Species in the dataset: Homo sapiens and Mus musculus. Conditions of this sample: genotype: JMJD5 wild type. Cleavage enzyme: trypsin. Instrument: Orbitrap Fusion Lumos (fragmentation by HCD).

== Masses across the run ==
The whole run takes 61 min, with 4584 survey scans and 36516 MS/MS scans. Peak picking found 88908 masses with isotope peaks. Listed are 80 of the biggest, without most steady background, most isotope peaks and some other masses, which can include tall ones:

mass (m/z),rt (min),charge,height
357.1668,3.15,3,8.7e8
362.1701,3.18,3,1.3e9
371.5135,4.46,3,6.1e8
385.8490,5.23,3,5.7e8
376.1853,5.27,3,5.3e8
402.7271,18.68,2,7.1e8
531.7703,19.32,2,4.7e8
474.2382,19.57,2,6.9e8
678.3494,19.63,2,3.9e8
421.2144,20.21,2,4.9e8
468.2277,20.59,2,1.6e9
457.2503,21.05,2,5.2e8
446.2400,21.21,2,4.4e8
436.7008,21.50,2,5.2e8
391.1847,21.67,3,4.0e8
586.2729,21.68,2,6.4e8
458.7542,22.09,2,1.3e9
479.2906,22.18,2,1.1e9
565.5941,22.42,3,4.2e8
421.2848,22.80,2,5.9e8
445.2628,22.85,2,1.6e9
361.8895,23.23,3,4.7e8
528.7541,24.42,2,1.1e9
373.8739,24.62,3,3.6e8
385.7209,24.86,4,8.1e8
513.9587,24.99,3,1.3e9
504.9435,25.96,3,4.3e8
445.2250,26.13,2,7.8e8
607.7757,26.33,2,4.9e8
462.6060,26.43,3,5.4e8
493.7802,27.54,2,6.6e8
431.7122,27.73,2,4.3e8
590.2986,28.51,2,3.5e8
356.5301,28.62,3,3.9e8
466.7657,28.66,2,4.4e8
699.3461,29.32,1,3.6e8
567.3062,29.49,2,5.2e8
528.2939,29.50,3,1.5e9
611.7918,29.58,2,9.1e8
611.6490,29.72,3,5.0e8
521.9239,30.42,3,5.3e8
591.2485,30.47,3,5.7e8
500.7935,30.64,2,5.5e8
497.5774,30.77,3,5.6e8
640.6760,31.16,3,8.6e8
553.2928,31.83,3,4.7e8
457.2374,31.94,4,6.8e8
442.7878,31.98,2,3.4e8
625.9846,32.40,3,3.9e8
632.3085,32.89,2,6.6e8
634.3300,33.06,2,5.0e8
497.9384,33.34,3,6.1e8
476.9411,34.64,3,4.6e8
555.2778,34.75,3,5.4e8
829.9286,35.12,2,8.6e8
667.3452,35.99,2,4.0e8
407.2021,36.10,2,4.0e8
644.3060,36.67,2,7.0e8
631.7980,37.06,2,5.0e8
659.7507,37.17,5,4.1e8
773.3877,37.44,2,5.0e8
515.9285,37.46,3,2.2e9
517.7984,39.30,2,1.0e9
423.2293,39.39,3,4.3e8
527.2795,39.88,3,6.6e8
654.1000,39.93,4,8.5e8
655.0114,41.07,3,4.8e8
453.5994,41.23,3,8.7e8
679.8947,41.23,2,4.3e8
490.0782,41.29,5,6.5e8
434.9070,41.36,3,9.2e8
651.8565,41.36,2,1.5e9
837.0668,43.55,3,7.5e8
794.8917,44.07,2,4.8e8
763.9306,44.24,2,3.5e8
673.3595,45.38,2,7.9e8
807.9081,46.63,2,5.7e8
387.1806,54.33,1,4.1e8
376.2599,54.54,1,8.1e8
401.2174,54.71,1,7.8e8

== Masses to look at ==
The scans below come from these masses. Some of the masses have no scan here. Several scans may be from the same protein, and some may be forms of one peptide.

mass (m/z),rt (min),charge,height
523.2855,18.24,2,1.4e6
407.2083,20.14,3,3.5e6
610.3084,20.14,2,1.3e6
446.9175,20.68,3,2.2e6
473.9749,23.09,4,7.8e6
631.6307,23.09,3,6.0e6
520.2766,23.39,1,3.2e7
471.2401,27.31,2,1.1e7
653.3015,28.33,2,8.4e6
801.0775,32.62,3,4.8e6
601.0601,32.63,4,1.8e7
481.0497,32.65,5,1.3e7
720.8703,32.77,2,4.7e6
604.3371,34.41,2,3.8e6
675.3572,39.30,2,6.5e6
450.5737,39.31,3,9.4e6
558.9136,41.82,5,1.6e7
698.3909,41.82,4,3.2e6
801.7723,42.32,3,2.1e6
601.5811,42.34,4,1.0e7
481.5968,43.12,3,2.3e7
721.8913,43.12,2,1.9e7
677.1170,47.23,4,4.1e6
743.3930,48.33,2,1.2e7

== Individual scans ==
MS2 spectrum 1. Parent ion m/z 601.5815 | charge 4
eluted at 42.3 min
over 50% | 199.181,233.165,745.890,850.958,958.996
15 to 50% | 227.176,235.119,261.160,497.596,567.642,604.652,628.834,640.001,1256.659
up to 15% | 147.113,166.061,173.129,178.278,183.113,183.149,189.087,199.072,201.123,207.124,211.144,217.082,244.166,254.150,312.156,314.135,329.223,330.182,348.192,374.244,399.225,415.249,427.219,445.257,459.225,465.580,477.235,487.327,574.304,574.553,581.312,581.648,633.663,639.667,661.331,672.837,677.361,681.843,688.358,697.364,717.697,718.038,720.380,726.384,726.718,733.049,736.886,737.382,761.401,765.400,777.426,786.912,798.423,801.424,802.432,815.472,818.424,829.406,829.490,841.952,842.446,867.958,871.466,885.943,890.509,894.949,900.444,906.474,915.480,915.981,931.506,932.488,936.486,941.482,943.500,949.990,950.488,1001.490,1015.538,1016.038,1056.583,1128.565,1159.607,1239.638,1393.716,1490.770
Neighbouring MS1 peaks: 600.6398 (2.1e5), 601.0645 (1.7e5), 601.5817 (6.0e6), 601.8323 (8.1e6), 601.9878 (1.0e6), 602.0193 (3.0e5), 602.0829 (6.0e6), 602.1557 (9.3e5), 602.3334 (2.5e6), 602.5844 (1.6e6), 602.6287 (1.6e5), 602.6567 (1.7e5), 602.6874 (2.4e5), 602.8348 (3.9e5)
Fragment assignments: [(147.113, "y1"), (829.490, "y7"), (415.249, "y7^2+"), (1159.607, "y10"), (1256.659, "y11"), (628.834, "y11^2+"), (1393.716, "y12"), (697.364, "y12^2+"), (1490.770, "y13"), (745.890, "y13^2+"), (497.596, "y13^3+"), (802.432, "y14^2+"), (850.958, "y15^2+"), (567.642, "y15^3+"), (915.480, "y16^2+"), (958.996, "y17^2+"), (639.667, "y17^3+"), (1015.538, "y18^2+"), (677.361, "y18^3+"), (726.384, "y19^3+"), (227.176, "b2"), (374.244, "b3"), (487.327, "b4"), (1239.638, "y11-NH3"), (688.358, "y12-H2O^2+"), (736.886, "y13-H2O^2+"), (737.382, "y13-NH3^2+"), (841.952, "y15-H2O^2+"), (842.446, "y15-NH3^2+"), (906.474, "y16-H2O^2+"), (949.990, "y17-H2O^2+"), (950.488, "y17-NH3^2+"), (199.181, "a2"), (173.129, "int(IS-CO)"), (183.113, "int(IS-H2O)"), (183.149, "int(PI-CO)"), (189.087, "int(SE-CO)"), (199.072, "int(SE-H2O)"), (201.123, "int(IS)"), (207.124, "int(PH-CO)"), (211.144, "int(PI)"), (217.082, "int(SE)"), (233.165, "int(LF-CO)"), (235.119, "int(PH)"), (261.160, "int(LF)"), (314.135, "int(SEP)"), (330.182, "int(FIS-H2O)"), (348.192, "int(FIS)"), (427.219, "int(ISEP)"), (445.257, "int(PIPH)"), (477.235, "int(FISE)"), (640.001, "y17^3+ isotope"), (726.718, "y19^3+ isotope"), (915.981, "y16^2+ isotope"), (1016.038, "y18^2+ isotope")]
What it could be:
* LLFISEPIPHPSNELRGLNEK - almost certain

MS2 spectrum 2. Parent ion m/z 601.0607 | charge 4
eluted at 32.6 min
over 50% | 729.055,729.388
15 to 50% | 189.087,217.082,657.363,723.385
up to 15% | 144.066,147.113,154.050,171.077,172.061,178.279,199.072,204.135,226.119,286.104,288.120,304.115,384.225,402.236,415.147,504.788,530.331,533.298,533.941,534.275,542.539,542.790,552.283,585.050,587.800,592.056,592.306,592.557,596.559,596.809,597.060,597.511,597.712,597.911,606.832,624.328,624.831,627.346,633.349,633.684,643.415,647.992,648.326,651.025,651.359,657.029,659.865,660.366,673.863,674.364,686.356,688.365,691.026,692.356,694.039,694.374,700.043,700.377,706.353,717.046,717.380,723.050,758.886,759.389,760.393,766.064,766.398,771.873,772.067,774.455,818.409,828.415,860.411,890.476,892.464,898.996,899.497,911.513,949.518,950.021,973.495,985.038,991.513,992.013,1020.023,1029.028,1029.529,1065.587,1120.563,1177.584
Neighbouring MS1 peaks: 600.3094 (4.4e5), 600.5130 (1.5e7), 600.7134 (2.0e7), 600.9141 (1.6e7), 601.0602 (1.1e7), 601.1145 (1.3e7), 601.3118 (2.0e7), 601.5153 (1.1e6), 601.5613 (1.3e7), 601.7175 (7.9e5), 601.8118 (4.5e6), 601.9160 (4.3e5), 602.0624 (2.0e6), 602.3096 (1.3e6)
Fragment assignments: [(147.113, "y1"), (204.135, "y2"), (402.236, "y4"), (530.331, "y5"), (643.415, "y6"), (774.455, "y7"), (911.513, "y8"), (504.788, "y9^2+"), (1065.587, "y10"), (533.298, "y10^2+"), (606.832, "y11^2+"), (898.996, "y16^2+"), (949.518, "y17^2+"), (633.349, "y17^3+"), (985.038, "y18^2+"), (657.029, "y18^3+"), (700.043, "y19^3+"), (729.055, "y20^3+"), (772.067, "y21^3+"), (217.082, "b2"), (304.115, "b3"), (384.225, "y4-H2O"), (890.476, "y16-NH3^2+"), (199.072, "b2-H2O"), (286.104, "b3-H2O"), (415.147, "b4-H2O"), (189.087, "a2"), (596.559, "precursor-H2O^4+"), (596.809, "precursor-NH3^4+"), (288.120, "int(SEA)"), (597.060, "precursor-NH3^4+ isotope"), (633.684, "y17^3+ isotope"), (657.363, "y18^3+ isotope"), (700.377, "y19^3+ isotope"), (729.388, "y20^3+ isotope"), (899.497, "y16^2+ isotope"), (950.021, "y17^2+ isotope")]
What it could be:
* SESEATSERVLFGPHMLKPTGK - almost certain

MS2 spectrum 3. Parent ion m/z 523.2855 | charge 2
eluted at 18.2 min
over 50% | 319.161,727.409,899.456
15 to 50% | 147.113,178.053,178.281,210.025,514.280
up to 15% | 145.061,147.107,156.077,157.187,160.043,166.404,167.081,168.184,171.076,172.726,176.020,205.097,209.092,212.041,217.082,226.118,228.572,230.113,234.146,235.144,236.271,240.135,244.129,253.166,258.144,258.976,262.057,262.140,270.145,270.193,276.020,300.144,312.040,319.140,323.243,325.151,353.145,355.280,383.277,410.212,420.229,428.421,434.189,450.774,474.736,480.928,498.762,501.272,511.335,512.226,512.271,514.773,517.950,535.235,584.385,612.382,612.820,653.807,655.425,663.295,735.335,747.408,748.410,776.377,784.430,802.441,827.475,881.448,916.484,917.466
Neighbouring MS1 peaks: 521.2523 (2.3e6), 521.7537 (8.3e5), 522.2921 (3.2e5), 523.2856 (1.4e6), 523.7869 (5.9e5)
Fragment assignments: [(147.113, "y1"), (262.140, "y2"), (319.161, "y3"), (434.189, "y4"), (535.235, "y5"), (663.295, "y6"), (776.377, "y7"), (270.193, "b2"), (383.277, "b3"), (511.335, "b4"), (612.382, "b5"), (727.409, "b6"), (784.430, "b7"), (899.456, "b8"), (244.129, "y2-H2O"), (253.166, "b2-NH3"), (881.448, "b8-H2O"), (355.280, "a3"), (584.385, "a5"), (514.280, "precursor-H2O^2+"), (514.773, "precursor-NH3^2+"), (217.082, "int(TD)"), (230.113, "int(QT)")]
What it could be:
* LRIQTDGDK - almost certain

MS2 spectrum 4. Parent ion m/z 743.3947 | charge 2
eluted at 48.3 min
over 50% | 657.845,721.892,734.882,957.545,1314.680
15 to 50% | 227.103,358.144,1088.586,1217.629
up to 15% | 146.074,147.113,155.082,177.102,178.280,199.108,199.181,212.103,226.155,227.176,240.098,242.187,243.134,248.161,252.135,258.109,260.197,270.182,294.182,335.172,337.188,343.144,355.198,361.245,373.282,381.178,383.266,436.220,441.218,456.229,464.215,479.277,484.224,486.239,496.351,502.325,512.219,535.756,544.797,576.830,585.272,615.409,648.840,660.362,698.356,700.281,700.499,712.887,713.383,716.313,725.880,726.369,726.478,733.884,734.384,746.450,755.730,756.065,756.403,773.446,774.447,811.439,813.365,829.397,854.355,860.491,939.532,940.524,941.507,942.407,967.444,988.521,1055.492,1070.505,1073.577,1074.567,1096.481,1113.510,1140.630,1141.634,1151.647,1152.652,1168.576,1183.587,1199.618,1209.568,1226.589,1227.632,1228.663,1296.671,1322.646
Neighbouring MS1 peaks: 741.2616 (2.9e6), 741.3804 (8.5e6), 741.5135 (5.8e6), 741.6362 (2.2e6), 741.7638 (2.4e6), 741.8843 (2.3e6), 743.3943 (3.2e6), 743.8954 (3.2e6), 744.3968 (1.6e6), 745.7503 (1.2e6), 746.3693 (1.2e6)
Fragment assignments: [(147.113, "y1"), (260.197, "y2"), (373.282, "y3"), (502.325, "y4"), (615.409, "y5"), (746.450, "y6"), (860.491, "y7"), (957.545, "y8"), (479.277, "y8^2+"), (1088.586, "y9"), (544.797, "y9^2+"), (1217.629, "y10"), (1314.680, "y11"), (657.845, "y11^2+"), (1113.510, "b9"), (1226.589, "b10"), (242.187, "y2-H2O"), (939.532, "y8-H2O"), (940.524, "y8-NH3"), (1199.618, "y10-H2O"), (1296.671, "y11-H2O"), (648.840, "y11-H2O^2+"), (252.135, "b2-NH3"), (381.178, "b3-NH3"), (512.219, "b4-NH3"), (854.355, "b7-NH3"), (967.444, "b8-NH3"), (484.224, "b8-NH3^2+"), (1096.481, "b9-NH3"), (1209.568, "b10-NH3"), (1322.646, "b11-NH3"), (734.384, "precursor-H2O^2+"), (734.882, "precursor-NH3^2+"), (199.108, "int(PE-CO)"), (199.181, "int(IL-CO)"), (212.103, "int(PN)"), (227.103, "int(PE)"), (227.176, "int(IL)"), (243.134, "int(LE)"), (343.144, "int(MPN)"), (358.144, "int(PEM)"), (456.229, "int(PNML)"), (585.272, "int(PNMLE)"), (698.356, "int(PNMLEI)"), (700.281, "int(PEMPNM)")]
What it could be:
* (+43.01)-KPEMPNMLEILK - highly likely

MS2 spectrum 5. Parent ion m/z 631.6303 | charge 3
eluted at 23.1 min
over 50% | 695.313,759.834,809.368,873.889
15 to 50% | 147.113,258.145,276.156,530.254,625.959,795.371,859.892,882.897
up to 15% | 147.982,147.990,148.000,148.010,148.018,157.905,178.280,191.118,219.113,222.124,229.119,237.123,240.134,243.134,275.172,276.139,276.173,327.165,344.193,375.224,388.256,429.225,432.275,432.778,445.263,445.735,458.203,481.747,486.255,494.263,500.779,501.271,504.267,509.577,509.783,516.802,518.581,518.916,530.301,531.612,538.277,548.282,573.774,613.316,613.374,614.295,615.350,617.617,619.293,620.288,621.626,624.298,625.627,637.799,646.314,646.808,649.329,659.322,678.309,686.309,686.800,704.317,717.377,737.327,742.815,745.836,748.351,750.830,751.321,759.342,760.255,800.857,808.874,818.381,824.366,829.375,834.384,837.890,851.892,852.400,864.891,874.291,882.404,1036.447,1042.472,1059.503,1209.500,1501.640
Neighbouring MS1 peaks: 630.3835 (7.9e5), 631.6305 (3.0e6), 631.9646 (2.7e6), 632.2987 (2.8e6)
Fragment assignments: [(147.113, "y1"), (276.156, "y2"), (375.224, "y3"), (504.267, "y4"), (619.293, "y5"), (834.384, "y7"), (1036.447, "y9"), (678.309, "y11^2+"), (837.890, "y13^2+"), (219.113, "b2"), (538.277, "b4"), (429.225, "b6^2+"), (1059.503, "b8"), (530.254, "b8^2+"), (573.774, "b9^2+"), (637.799, "b10^2+"), (695.313, "b11^2+"), (759.834, "b12^2+"), (809.368, "b13^2+"), (873.889, "b14^2+"), (258.145, "y2-H2O"), (486.255, "y4-H2O"), (829.375, "y13-NH3^2+"), (1042.472, "b8-NH3"), (686.309, "b11-H2O^2+"), (686.800, "b11-NH3^2+"), (1501.640, "b12-NH3"), (750.830, "b12-H2O^2+"), (751.321, "b12-NH3^2+"), (800.857, "b13-NH3^2+"), (864.891, "b14-H2O^2+"), (191.118, "a2"), (625.627, "precursor-H2O^3+"), (625.959, "precursor-NH3^3+"), (229.119, "int(EV)")]
What it could be:
* FAYRYRSDSQDEVEK - almost certain

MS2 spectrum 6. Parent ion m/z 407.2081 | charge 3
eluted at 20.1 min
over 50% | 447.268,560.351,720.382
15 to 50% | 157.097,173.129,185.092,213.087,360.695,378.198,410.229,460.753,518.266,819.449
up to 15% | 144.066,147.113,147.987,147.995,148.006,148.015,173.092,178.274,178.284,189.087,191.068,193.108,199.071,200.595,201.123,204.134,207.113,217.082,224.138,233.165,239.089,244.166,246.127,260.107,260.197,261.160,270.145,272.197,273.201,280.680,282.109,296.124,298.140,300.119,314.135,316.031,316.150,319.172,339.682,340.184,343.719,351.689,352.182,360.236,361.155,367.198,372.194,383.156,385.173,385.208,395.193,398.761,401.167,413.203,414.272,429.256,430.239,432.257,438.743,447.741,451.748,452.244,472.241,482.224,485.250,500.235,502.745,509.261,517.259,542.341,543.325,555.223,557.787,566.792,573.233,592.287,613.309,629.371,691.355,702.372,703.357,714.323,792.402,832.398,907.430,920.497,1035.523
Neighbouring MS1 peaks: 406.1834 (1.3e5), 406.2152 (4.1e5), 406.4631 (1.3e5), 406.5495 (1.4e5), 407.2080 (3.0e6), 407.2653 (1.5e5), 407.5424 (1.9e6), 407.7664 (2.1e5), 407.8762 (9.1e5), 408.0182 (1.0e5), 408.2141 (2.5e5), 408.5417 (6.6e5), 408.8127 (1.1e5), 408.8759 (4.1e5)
Fragment assignments: [(147.113, "y1"), (204.134, "y2"), (360.236, "y3"), (447.268, "y4"), (224.138, "y4^2+"), (560.351, "y5"), (280.680, "y5^2+"), (720.382, "y6"), (360.695, "y6^2+"), (819.449, "y7"), (410.229, "y7^2+"), (920.497, "y8"), (460.753, "y8^2+"), (1035.523, "y9"), (518.266, "y9^2+"), (566.792, "y10^2+"), (378.198, "y10^3+"), (185.092, "b2"), (300.119, "b3"), (401.167, "b4"), (500.235, "b5"), (429.256, "y4-H2O"), (430.239, "y4-NH3"), (542.341, "y5-H2O"), (543.325, "y5-NH3"), (702.372, "y6-H2O"), (703.357, "y6-NH3"), (351.689, "y6-H2O^2+"), (352.182, "y6-NH3^2+"), (451.748, "y8-H2O^2+"), (452.244, "y8-NH3^2+"), (509.261, "y9-H2O^2+"), (557.787, "y10-H2O^2+"), (282.109, "b3-H2O"), (383.156, "b4-H2O"), (482.224, "b5-H2O"), (157.097, "a2"), (472.241, "a5"), (173.129, "int(TV-CO)"), (189.087, "int(DT-CO)"), (199.071, "int(DT-H2O)"), (201.123, "int(TV)"), (213.087, "int(PD)"), (217.082, "int(DT)"), (260.107, "int(VC(+57.02))"), (296.124, "int(PDT-H2O)"), (298.140, "int(DTV-H2O)"), (314.135, "int(PDT)"), (316.150, "int(DTV)"), (361.155, "int(TVC(+57.02))"), (413.203, "int(PDTV)"), (517.259, "int(C(+57.02)LSR)"), (573.233, "int(PDTVC(+57.02))")]
What it could be:
* SPDTVC(+57.02)LSRGK - almost certain

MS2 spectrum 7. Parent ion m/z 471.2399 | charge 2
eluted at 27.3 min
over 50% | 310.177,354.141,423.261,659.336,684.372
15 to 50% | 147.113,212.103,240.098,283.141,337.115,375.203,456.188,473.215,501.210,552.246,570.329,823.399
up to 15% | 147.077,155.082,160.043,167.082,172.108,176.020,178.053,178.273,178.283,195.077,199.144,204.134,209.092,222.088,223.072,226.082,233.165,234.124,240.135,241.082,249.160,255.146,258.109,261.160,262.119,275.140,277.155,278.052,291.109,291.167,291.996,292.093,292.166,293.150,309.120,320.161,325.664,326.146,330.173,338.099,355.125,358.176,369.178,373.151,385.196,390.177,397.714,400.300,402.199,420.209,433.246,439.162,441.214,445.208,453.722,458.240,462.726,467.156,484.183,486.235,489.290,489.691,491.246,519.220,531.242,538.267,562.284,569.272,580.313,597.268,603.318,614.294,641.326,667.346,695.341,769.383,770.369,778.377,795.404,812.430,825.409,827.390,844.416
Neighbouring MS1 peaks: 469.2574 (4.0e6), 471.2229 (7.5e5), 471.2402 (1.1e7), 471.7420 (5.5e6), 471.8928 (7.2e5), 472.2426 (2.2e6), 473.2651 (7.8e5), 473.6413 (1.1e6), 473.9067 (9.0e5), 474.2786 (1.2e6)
Fragment assignments: [(147.113, "y1"), (310.177, "y2"), (423.261, "y3"), (570.329, "y4"), (684.372, "y5"), (812.430, "y6"), (258.109, "b2"), (519.220, "b4"), (292.166, "y2-H2O"), (293.150, "y2-NH3"), (277.155, "y4-NH3^2+"), (667.346, "y5-NH3"), (795.404, "y6-NH3"), (240.098, "b2-H2O"), (241.082, "b2-NH3"), (354.141, "b3-H2O"), (355.125, "b3-NH3"), (501.210, "b4-H2O"), (614.294, "b5-H2O"), (462.726, "precursor-NH3^2+"), (233.165, "int(FL-CO)"), (234.124, "int(NF-CO)"), (261.160, "int(FL)"), (262.119, "int(NF)"), (375.203, "int(NFL)"), (390.177, "int(QNF)"), (538.267, "int(NFLY)")]
What it could be:
* EQNFLYK - almost certain

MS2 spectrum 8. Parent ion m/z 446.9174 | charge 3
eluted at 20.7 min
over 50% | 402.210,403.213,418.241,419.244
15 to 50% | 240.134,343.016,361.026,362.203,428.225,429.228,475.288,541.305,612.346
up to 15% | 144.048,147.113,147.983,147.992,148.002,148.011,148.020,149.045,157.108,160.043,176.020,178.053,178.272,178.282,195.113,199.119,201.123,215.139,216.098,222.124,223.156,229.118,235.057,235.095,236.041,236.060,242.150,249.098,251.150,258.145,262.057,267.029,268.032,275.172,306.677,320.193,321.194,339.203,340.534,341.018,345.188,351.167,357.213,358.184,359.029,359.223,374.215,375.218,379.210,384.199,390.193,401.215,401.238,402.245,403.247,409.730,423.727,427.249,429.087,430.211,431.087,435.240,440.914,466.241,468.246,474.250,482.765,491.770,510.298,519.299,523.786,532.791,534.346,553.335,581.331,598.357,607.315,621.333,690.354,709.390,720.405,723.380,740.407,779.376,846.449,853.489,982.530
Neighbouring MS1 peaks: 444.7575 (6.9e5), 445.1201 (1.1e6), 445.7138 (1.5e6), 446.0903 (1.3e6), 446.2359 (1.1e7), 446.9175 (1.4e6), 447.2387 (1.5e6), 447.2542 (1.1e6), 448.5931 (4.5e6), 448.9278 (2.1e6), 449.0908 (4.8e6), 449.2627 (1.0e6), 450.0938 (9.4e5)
Fragment assignments: [(147.113, "y1"), (275.172, "y2"), (362.203, "y3"), (475.288, "y4"), (612.346, "y5"), (306.677, "y5^2+"), (740.407, "y6"), (853.489, "y7"), (427.249, "y7^2+"), (982.530, "y8"), (491.770, "y8^2+"), (541.305, "y9^2+"), (258.145, "b2"), (357.213, "b3"), (532.791, "b9^2+"), (723.380, "y6-NH3"), (418.241, "y7-H2O^2+"), (482.765, "y8-H2O^2+"), (240.134, "b2-H2O"), (339.203, "b3-H2O"), (468.246, "b4-H2O"), (581.331, "b5-H2O"), (709.390, "b6-H2O"), (846.449, "b7-H2O"), (423.727, "b7-H2O^2+"), (523.786, "b9-H2O^2+"), (440.914, "precursor-H2O^3+"), (379.210, "int(LQH)"), (466.241, "int(QHIS)")]
What it could be:
* EKVELQHISQK - almost certain

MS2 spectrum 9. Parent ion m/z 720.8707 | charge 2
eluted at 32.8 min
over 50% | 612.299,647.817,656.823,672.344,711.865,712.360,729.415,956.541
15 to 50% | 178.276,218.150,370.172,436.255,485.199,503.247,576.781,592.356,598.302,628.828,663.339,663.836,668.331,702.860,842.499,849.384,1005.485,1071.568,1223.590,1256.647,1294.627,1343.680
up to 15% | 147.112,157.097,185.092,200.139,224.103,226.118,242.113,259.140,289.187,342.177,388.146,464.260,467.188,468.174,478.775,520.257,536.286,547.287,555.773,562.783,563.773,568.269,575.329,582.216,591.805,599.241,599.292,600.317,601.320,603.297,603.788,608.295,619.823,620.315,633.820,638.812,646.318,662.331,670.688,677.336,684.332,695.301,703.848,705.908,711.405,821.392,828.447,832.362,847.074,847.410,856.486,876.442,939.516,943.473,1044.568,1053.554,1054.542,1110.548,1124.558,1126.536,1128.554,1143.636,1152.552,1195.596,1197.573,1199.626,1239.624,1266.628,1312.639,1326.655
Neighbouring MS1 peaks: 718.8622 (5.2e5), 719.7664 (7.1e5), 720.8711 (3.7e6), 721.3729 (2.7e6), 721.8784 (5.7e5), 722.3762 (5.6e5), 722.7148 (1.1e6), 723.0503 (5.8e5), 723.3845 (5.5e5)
Fragment assignments: [(147.112, "y1"), (218.150, "y2"), (289.187, "y3"), (436.255, "y4"), (592.356, "y5"), (729.415, "y6"), (842.499, "y7"), (956.541, "y8"), (478.775, "y8^2+"), (1071.568, "y9"), (536.286, "y9^2+"), (1199.626, "y10"), (600.317, "y10^2+"), (1256.647, "y11"), (628.828, "y11^2+"), (1343.680, "y12"), (672.344, "y12^2+"), (185.092, "b2"), (242.113, "b3"), (370.172, "b4"), (485.199, "b5"), (599.241, "b6"), (849.384, "b8"), (1005.485, "b9"), (503.247, "b9^2+"), (1152.552, "b10"), (576.781, "b10^2+"), (1223.590, "b11"), (612.299, "b11^2+"), (1294.627, "b12"), (647.817, "b12^2+"), (200.139, "y2-H2O"), (575.329, "y5-NH3"), (939.516, "y8-NH3"), (1053.554, "y9-H2O"), (1054.542, "y9-NH3"), (591.805, "y10-NH3^2+"), (1239.624, "y11-NH3"), (619.823, "y11-H2O^2+"), (620.315, "y11-NH3^2+"), (1326.655, "y12-NH3"), (663.339, "y12-H2O^2+"), (663.836, "y12-NH3^2+"), (224.103, "b3-H2O"), (467.188, "b5-H2O"), (468.174, "b5-NH3"), (582.216, "b6-NH3"), (695.301, "b7-NH3"), (832.362, "b8-NH3"), (568.269, "b10-NH3^2+"), (603.297, "b11-H2O^2+"), (603.788, "b11-NH3^2+"), (638.812, "b12-H2O^2+"), (157.097, "a2"), (342.177, "a4"), (821.392, "a8"), (1124.558, "a10"), (1195.596, "a11"), (1266.628, "a12"), (711.865, "precursor-H2O^2+"), (712.360, "precursor-NH3^2+"), (388.146, "int(SGQD)")]
What it could be:
* PSGQDNIHRFAAK - almost certain

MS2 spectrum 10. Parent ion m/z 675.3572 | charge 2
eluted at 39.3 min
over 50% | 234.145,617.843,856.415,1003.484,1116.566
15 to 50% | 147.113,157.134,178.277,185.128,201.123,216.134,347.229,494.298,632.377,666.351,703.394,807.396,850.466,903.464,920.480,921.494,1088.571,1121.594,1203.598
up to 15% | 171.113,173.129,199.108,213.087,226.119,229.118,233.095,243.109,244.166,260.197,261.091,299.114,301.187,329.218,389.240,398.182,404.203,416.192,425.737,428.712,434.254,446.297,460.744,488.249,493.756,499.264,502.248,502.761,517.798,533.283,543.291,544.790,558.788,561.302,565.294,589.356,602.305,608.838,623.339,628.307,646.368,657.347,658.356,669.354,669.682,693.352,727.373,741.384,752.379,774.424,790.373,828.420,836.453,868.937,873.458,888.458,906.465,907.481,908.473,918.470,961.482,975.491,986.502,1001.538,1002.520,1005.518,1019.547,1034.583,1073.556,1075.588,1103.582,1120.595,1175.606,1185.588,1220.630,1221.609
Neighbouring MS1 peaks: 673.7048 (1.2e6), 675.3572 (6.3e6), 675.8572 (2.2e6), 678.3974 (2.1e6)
Fragment assignments: [(147.113, "y1"), (234.145, "y2"), (347.229, "y3"), (494.298, "y4"), (623.339, "y5"), (752.379, "y6"), (1121.594, "y10"), (561.302, "y10^2+"), (617.843, "y11^2+"), (229.118, "b2"), (499.264, "b5"), (727.373, "b7"), (856.415, "b8"), (428.712, "b8^2+"), (1003.484, "b9"), (502.248, "b9^2+"), (1116.566, "b10"), (558.788, "b10^2+"), (1203.598, "b11"), (602.305, "b11^2+"), (216.134, "y2-H2O"), (329.218, "y3-H2O"), (1103.582, "y10-H2O"), (608.838, "y11-H2O^2+"), (1185.588, "b11-H2O"), (201.123, "a2"), (828.420, "a8"), (975.491, "a9"), (1088.571, "a10"), (1175.606, "a11"), (666.351, "precursor-H2O^2+"), (171.113, "int(LG)")]
What it could be:
* DLGGRVEEFLSK - almost certain
Probable co-eluting peptide: RYNVLGAETVLNQMRMK (3+, m/z 675.02): y3 434.254, b4 533.283, y4 565.294, b5 646.368, y5 693.352, b6 703.394, b7 774.424, y6 807.396, b8 903.464, y7 920.480, y8 1019.547, y9 1120.595

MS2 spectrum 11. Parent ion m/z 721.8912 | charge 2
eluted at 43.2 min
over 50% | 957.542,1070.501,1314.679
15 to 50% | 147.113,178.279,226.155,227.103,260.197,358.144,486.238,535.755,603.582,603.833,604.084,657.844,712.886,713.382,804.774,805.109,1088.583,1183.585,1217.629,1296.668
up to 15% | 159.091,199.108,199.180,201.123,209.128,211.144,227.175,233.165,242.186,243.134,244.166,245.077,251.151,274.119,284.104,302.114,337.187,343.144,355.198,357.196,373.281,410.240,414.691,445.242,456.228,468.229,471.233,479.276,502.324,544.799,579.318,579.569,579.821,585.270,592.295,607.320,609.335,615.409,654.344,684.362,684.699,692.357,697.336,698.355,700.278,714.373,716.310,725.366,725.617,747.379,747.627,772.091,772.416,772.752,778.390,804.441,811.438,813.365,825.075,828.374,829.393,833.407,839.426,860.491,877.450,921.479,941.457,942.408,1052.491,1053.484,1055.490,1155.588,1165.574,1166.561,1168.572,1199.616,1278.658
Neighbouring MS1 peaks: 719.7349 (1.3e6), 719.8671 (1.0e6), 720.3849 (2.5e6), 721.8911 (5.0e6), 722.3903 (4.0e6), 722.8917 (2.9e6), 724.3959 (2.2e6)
Against scan 4, this peptide measures about 43.01 Da lighter. The peaks in common include that scan's y7, y8, y8^2+, y9, y9^2+, y10, y11 and y11^2+. Shifted by that mass: scan 4's b9 to 1070.501, b10 to 1183.585.
Fragment assignments: [(147.113, "y1"), (260.197, "y2"), (373.281, "y3"), (502.324, "y4"), (615.409, "y5"), (860.491, "y7"), (957.542, "y8"), (479.276, "y8^2+"), (1088.583, "y9"), (544.799, "y9^2+"), (1217.629, "y10"), (1314.679, "y11"), (657.844, "y11^2+"), (226.155, "b2"), (355.198, "b3"), (486.238, "b4"), (697.336, "b6"), (828.374, "b7"), (414.691, "b7^2+"), (941.457, "b8"), (471.233, "b8^2+"), (1070.501, "b9"), (535.755, "b9^2+"), (1183.585, "b10"), (592.295, "b10^2+"), (1296.668, "b11"), (242.186, "y2-H2O"), (1199.616, "y10-H2O"), (209.128, "b2-NH3"), (337.187, "b3-H2O"), (468.229, "b4-H2O"), (1052.491, "b9-H2O"), (1053.484, "b9-NH3"), (1165.574, "b10-H2O"), (1166.561, "b10-NH3"), (1278.658, "b11-H2O"), (1155.588, "a10"), (712.886, "precursor-H2O^2+"), (713.382, "precursor-NH3^2+"), (199.108, "int(PE-CO)"), (199.180, "int(IL-CO)"), (227.103, "int(PE)"), (227.175, "int(IL)"), (243.134, "int(LE)"), (343.144, "int(MPN)"), (358.144, "int(PEM)"), (456.228, "int(PNML)"), (585.270, "int(PNMLE)"), (698.355, "int(PNMLEI)"), (700.278, "int(PEMPNM)")]
What it could be:
* KPEMPNMLEILK - almost certain

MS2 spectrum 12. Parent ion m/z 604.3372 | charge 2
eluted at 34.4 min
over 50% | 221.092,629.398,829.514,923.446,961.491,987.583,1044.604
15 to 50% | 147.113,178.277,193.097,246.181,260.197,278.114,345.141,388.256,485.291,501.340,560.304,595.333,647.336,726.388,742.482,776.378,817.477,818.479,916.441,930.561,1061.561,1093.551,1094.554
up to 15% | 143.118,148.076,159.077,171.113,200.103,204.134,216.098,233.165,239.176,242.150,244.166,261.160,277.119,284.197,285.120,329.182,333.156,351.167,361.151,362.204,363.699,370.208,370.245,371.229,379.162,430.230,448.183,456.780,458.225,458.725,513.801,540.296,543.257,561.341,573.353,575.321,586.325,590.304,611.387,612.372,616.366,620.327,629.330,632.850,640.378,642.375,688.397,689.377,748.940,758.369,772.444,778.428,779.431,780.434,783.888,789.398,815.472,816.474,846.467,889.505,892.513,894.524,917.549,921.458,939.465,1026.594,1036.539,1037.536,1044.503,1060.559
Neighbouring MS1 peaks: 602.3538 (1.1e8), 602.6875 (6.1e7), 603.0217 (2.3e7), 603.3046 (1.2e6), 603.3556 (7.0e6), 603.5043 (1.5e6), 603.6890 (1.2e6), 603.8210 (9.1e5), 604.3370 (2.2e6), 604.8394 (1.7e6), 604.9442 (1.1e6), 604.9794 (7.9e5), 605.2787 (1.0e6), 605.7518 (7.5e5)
Fragment assignments: [(147.113, "y1"), (260.197, "y2"), (388.256, "y3"), (501.340, "y4"), (629.398, "y5"), (742.482, "y6"), (829.514, "y7"), (930.561, "y8"), (987.583, "y9"), (1044.604, "y10"), (221.092, "b2"), (278.114, "b3"), (379.162, "b4"), (1061.561, "b10"), (370.245, "y3-H2O"), (371.229, "y3-NH3"), (612.372, "y5-NH3"), (456.780, "y8-H2O^2+"), (485.291, "y9-H2O^2+"), (1026.594, "y10-H2O"), (513.801, "y10-H2O^2+"), (361.151, "b4-H2O"), (448.183, "b5-H2O"), (193.097, "a2"), (351.167, "a4"), (595.333, "precursor-H2O^2+"), (159.077, "int(GT)"), (216.098, "int(GGT)"), (242.150, "int(IQ)"), (329.182, "int(SIQ)"), (370.208, "int(QLQ)"), (430.230, "int(TSIQ)")]
What it could be:
* YGGTSIQLQLK - almost certain

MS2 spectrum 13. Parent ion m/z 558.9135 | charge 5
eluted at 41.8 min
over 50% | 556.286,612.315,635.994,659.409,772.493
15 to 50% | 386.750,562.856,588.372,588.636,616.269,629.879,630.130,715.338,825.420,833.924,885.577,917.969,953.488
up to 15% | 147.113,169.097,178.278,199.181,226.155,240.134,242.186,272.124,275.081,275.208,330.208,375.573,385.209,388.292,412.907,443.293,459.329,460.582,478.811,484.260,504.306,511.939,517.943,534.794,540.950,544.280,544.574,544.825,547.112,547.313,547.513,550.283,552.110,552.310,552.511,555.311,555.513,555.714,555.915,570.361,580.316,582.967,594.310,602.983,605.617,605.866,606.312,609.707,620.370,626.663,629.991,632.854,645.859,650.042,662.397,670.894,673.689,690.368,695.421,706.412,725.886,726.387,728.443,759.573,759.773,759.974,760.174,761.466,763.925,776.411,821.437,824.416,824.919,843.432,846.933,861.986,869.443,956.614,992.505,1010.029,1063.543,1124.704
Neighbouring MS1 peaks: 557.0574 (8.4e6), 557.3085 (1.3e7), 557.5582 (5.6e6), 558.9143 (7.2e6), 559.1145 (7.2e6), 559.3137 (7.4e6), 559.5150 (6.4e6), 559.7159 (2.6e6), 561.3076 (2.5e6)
Fragment assignments: [(147.113, "y1"), (275.208, "y2"), (388.292, "y3"), (459.329, "y4"), (588.372, "y5"), (659.409, "y6"), (330.208, "y6^2+"), (772.493, "y7"), (386.750, "y7^2+"), (885.577, "y8"), (443.293, "y8^2+"), (956.614, "y9"), (478.811, "y9^2+"), (1124.704, "y11"), (562.856, "y11^2+"), (375.573, "y11^3+"), (620.370, "y12^2+"), (670.894, "y13^2+"), (706.412, "y14^2+"), (763.925, "y15^2+"), (861.986, "y17^2+"), (650.042, "y19^3+"), (616.269, "b5"), (715.338, "b6"), (843.432, "b7"), (534.794, "b9^2+"), (632.854, "b11^2+"), (690.368, "b12^2+"), (460.582, "b12^3+"), (725.886, "b13^2+"), (484.260, "b13^3+"), (776.411, "b14^2+"), (517.943, "b14^3+"), (833.924, "b15^2+"), (556.286, "b15^3+"), (588.636, "b16^3+"), (917.969, "b17^2+"), (612.315, "b17^3+"), (953.488, "b18^2+"), (635.994, "b18^3+"), (1010.029, "b19^2+"), (673.689, "b19^3+"), (570.361, "y5-H2O"), (825.420, "b7-H2O"), (824.919, "b15-H2O^2+"), (555.311, "precursor-H2O^5+"), (555.513, "precursor-NH3^5+"), (169.097, "int(PA)"), (226.155, "int(KP)"), (240.134, "int(PAA)"), (242.186, "int(LK)"), (272.124, "int(AEA)"), (385.209, "int(IAEA)"), (555.714, "precursor-NH3^5+ isotope"), (555.915, "precursor-NH3^5+ 2nd isotope"), (726.387, "b13^2+ isotope")]
What it could be:
* RSEQDVKPKPVDATDPAALIAEALKK - almost certain

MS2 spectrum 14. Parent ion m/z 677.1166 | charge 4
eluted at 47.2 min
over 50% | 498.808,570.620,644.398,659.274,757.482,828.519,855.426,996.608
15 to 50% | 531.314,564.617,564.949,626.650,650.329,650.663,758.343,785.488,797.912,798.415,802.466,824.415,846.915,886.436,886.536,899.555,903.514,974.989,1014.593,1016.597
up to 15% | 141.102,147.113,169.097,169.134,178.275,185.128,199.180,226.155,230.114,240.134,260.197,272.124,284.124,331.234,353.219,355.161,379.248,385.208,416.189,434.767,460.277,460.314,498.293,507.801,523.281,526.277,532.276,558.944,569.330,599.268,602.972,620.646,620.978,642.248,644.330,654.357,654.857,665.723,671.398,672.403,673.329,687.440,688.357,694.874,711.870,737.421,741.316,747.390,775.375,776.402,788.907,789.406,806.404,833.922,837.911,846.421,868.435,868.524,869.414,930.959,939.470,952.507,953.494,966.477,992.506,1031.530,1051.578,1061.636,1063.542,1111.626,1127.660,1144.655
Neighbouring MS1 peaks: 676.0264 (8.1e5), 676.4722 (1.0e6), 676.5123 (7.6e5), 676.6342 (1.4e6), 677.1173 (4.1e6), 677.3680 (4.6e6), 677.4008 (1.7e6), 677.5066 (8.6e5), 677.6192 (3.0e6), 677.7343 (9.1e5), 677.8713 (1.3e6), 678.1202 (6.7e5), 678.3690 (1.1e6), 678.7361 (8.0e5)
Fragment assignments: [(147.113, "y1"), (260.197, "y2"), (331.234, "y3"), (460.277, "y4"), (531.314, "y5"), (644.398, "y6"), (757.482, "y7"), (379.248, "y7^2+"), (828.519, "y8"), (899.555, "y9"), (996.608, "y10"), (498.808, "y10^2+"), (1111.626, "y11"), (416.189, "b3"), (659.274, "b5"), (758.343, "b6"), (886.436, "b7"), (654.357, "b11^2+"), (711.870, "b12^2+"), (747.390, "b13^2+"), (797.912, "b14^2+"), (532.276, "b14^3+"), (855.426, "b15^2+"), (570.620, "b15^3+"), (602.972, "b16^3+"), (939.470, "b17^2+"), (626.650, "b17^3+"), (974.989, "b18^2+"), (650.329, "b18^3+"), (1031.530, "b19^2+"), (642.248, "b5-NH3"), (741.316, "b6-NH3"), (868.435, "b7-H2O"), (869.414, "b7-NH3"), (788.907, "b14-H2O^2+"), (789.406, "b14-NH3^2+"), (846.421, "b15-H2O^2+"), (846.915, "b15-NH3^2+"), (930.959, "b17-NH3^2+"), (141.102, "int(PA-CO)"), (169.097, "int(PA)"), (185.128, "int(AL)"), (226.155, "int(KP)"), (240.134, "int(PAA)"), (272.124, "int(AEA)"), (284.124, "int(DPA)"), (353.219, "int(PAAL)"), (355.161, "int(DPAA)"), (385.208, "int(IAEA)"), (599.268, "int(PVDATD)"), (650.663, "b18^3+ isotope"), (654.857, "b11^2+ isotope"), (798.415, "b14^2+ isotope")]
What it could be:
* (+43.01)-RSEQDVKPKPVDATDPAALIAEALK - less likely

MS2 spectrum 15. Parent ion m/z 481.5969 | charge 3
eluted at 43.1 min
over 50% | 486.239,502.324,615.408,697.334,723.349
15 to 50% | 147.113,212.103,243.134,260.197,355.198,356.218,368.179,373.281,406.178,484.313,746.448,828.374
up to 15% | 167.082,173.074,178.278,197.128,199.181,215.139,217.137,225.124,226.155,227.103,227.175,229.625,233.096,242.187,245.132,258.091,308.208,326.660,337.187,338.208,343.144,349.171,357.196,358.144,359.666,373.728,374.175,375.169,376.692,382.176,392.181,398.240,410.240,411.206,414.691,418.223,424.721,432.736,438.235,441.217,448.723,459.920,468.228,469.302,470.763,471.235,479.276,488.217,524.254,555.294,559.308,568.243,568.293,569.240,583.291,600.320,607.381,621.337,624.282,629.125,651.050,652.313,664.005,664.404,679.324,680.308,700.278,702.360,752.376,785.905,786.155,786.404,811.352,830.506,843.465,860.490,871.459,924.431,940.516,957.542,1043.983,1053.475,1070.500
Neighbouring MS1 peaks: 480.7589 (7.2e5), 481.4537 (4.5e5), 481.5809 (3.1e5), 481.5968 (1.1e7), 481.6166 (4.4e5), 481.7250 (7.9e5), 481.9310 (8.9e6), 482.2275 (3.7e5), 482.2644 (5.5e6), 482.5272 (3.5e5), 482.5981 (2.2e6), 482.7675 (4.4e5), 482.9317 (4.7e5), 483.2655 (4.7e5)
Same neutral mass as scan 11, at another charge and at about the same time. Recurring here: scan 11's y1, y2, y3, y4, y5, y7, y8 and y8^2+.
Fragment assignments: [(147.113, "y1"), (260.197, "y2"), (373.281, "y3"), (502.324, "y4"), (615.408, "y5"), (308.208, "y5^2+"), (746.448, "y6"), (373.728, "y6^2+"), (860.490, "y7"), (957.542, "y8"), (479.276, "y8^2+"), (226.155, "b2"), (355.198, "b3"), (486.239, "b4"), (583.291, "b5"), (697.334, "b6"), (349.171, "b6^2+"), (828.374, "b7"), (414.691, "b7^2+"), (471.235, "b8^2+"), (1070.500, "b9"), (242.187, "y2-H2O"), (484.313, "y4-H2O"), (843.465, "y7-NH3"), (940.516, "y8-NH3"), (470.763, "y8-NH3^2+"), (337.187, "b3-H2O"), (468.228, "b4-H2O"), (679.324, "b6-H2O"), (680.308, "b6-NH3"), (811.352, "b7-NH3"), (406.178, "b7-NH3^2+"), (924.431, "b8-NH3"), (1053.475, "b9-NH3"), (555.294, "a5"), (199.181, "int(IL-CO)"), (212.103, "int(PN)"), (215.139, "int(LE-CO)"), (217.137, "int(ML-CO)"), (225.124, "int(LE-H2O)"), (227.103, "int(PE)"), (227.175, "int(IL)"), (243.134, "int(LE)"), (245.132, "int(ML)"), (338.208, "int(LEI-H2O)"), (343.144, "int(MPN)"), (356.218, "int(LEI)"), (358.144, "int(PEM)"), (374.175, "int(MLE)"), (469.302, "int(LEIL)"), (488.217, "int(NMLE)"), (569.240, "int(PEMPN)"), (700.278, "int(PEMPNM)")]
What it could be:
* KPEMPNMLEILK - almost certain

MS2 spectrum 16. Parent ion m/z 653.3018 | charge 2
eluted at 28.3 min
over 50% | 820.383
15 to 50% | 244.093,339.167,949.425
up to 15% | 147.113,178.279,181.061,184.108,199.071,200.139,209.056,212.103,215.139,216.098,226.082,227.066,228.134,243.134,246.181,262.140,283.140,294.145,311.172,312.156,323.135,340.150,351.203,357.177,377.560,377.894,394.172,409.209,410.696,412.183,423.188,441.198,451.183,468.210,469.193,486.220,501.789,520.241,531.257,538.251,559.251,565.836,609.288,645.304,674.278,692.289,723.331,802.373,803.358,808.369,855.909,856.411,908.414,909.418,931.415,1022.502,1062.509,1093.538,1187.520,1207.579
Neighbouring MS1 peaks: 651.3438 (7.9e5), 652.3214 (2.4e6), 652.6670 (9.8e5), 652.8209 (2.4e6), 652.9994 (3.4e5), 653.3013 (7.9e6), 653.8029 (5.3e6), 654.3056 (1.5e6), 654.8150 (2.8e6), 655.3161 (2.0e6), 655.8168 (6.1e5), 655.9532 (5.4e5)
Fragment assignments: [(147.113, "y1"), (262.140, "y2"), (409.209, "y3"), (538.251, "y4"), (609.288, "y5"), (723.331, "y6"), (820.383, "y7"), (410.696, "y7^2+"), (949.425, "y8"), (1062.509, "y9"), (244.093, "b2"), (357.177, "b3"), (486.220, "b4"), (520.241, "y4-H2O"), (802.373, "y7-H2O"), (803.358, "y7-NH3"), (931.415, "y8-H2O"), (226.082, "b2-H2O"), (227.066, "b2-NH3"), (339.167, "b3-H2O"), (340.150, "b3-NH3"), (468.210, "b4-H2O"), (469.193, "b4-NH3"), (216.098, "a2"), (184.108, "int(PN-CO)"), (200.139, "int(NL-CO)"), (212.103, "int(PN)"), (215.139, "int(LE-CO)"), (228.134, "int(NL)"), (243.134, "int(LE)"), (283.140, "int(PNA)"), (412.183, "int(EPNA)"), (559.251, "int(PNAEF)"), (674.278, "int(PNAEFD)")]
What it could be:
* ENLEPNAEFDK - almost certain

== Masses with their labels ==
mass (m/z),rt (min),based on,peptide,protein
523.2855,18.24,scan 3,LRIQTDGDK,DBF4
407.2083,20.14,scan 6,SPDTVC(+57.02)LSRGK,DBF4
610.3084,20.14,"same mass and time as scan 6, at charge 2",SPDTVC(+57.02)LSRGK,DBF4
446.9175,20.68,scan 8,EKVELQHISQK,DBF4
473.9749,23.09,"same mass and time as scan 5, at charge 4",FAYRYRSDSQDEVEK,MTFR1
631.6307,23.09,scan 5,FAYRYRSDSQDEVEK,MTFR1
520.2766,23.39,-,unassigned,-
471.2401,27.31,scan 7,EQNFLYK,DBF4
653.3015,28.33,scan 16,ENLEPNAEFDK,DBF4
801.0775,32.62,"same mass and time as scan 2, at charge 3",SESEATSERVLFGPHMLKPTGK,MTFR1
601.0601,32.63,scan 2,SESEATSERVLFGPHMLKPTGK,MTFR1
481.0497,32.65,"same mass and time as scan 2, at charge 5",SESEATSERVLFGPHMLKPTGK,MTFR1
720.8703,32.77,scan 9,PSGQDNIHRFAAK,AP3B1
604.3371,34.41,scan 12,YGGTSIQLQLK,DBF4
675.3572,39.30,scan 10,DLGGRVEEFLSK,DBF4
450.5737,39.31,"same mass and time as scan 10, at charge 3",DLGGRVEEFLSK,DBF4
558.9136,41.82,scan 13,RSEQDVKPKPVDATDPAALIAEALKK,MTFR1
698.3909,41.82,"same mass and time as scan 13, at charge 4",RSEQDVKPKPVDATDPAALIAEALKK,MTFR1
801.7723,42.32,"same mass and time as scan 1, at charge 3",LLFISEPIPHPSNELRGLNEK,DBF4
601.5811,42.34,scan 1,LLFISEPIPHPSNELRGLNEK,DBF4
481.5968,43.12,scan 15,KPEMPNMLEILK,MTFR1
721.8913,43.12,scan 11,KPEMPNMLEILK,MTFR1
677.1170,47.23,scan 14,(+43.01)-RSEQDVKPKPVDATDPAALIAEALK (only a guess),"MTFR1, if the peptide is right"
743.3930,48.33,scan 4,(+43.01)-KPEMPNMLEILK,MTFR1

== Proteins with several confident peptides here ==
- Scans 1, 3, 6, 7, 8, 10, 12 and 16: 8 peptides of Protein DBF4 homolog A (DBF4, Q9UBU7). These scans cover residues 70-81, 130-140, 269-288, 373-383, 394-400, 409-429 and 588-598 of its 674 residues.
- Scans 2, 4, 5, 11, 13 and 15: 4 peptides of Mitochondrial fission regulator 1 (MTFR1, Q15390). These scans cover residues 232-243, 255-280, 282-296 and 301-322 of its 333 residues. Scan 14 may belong here too.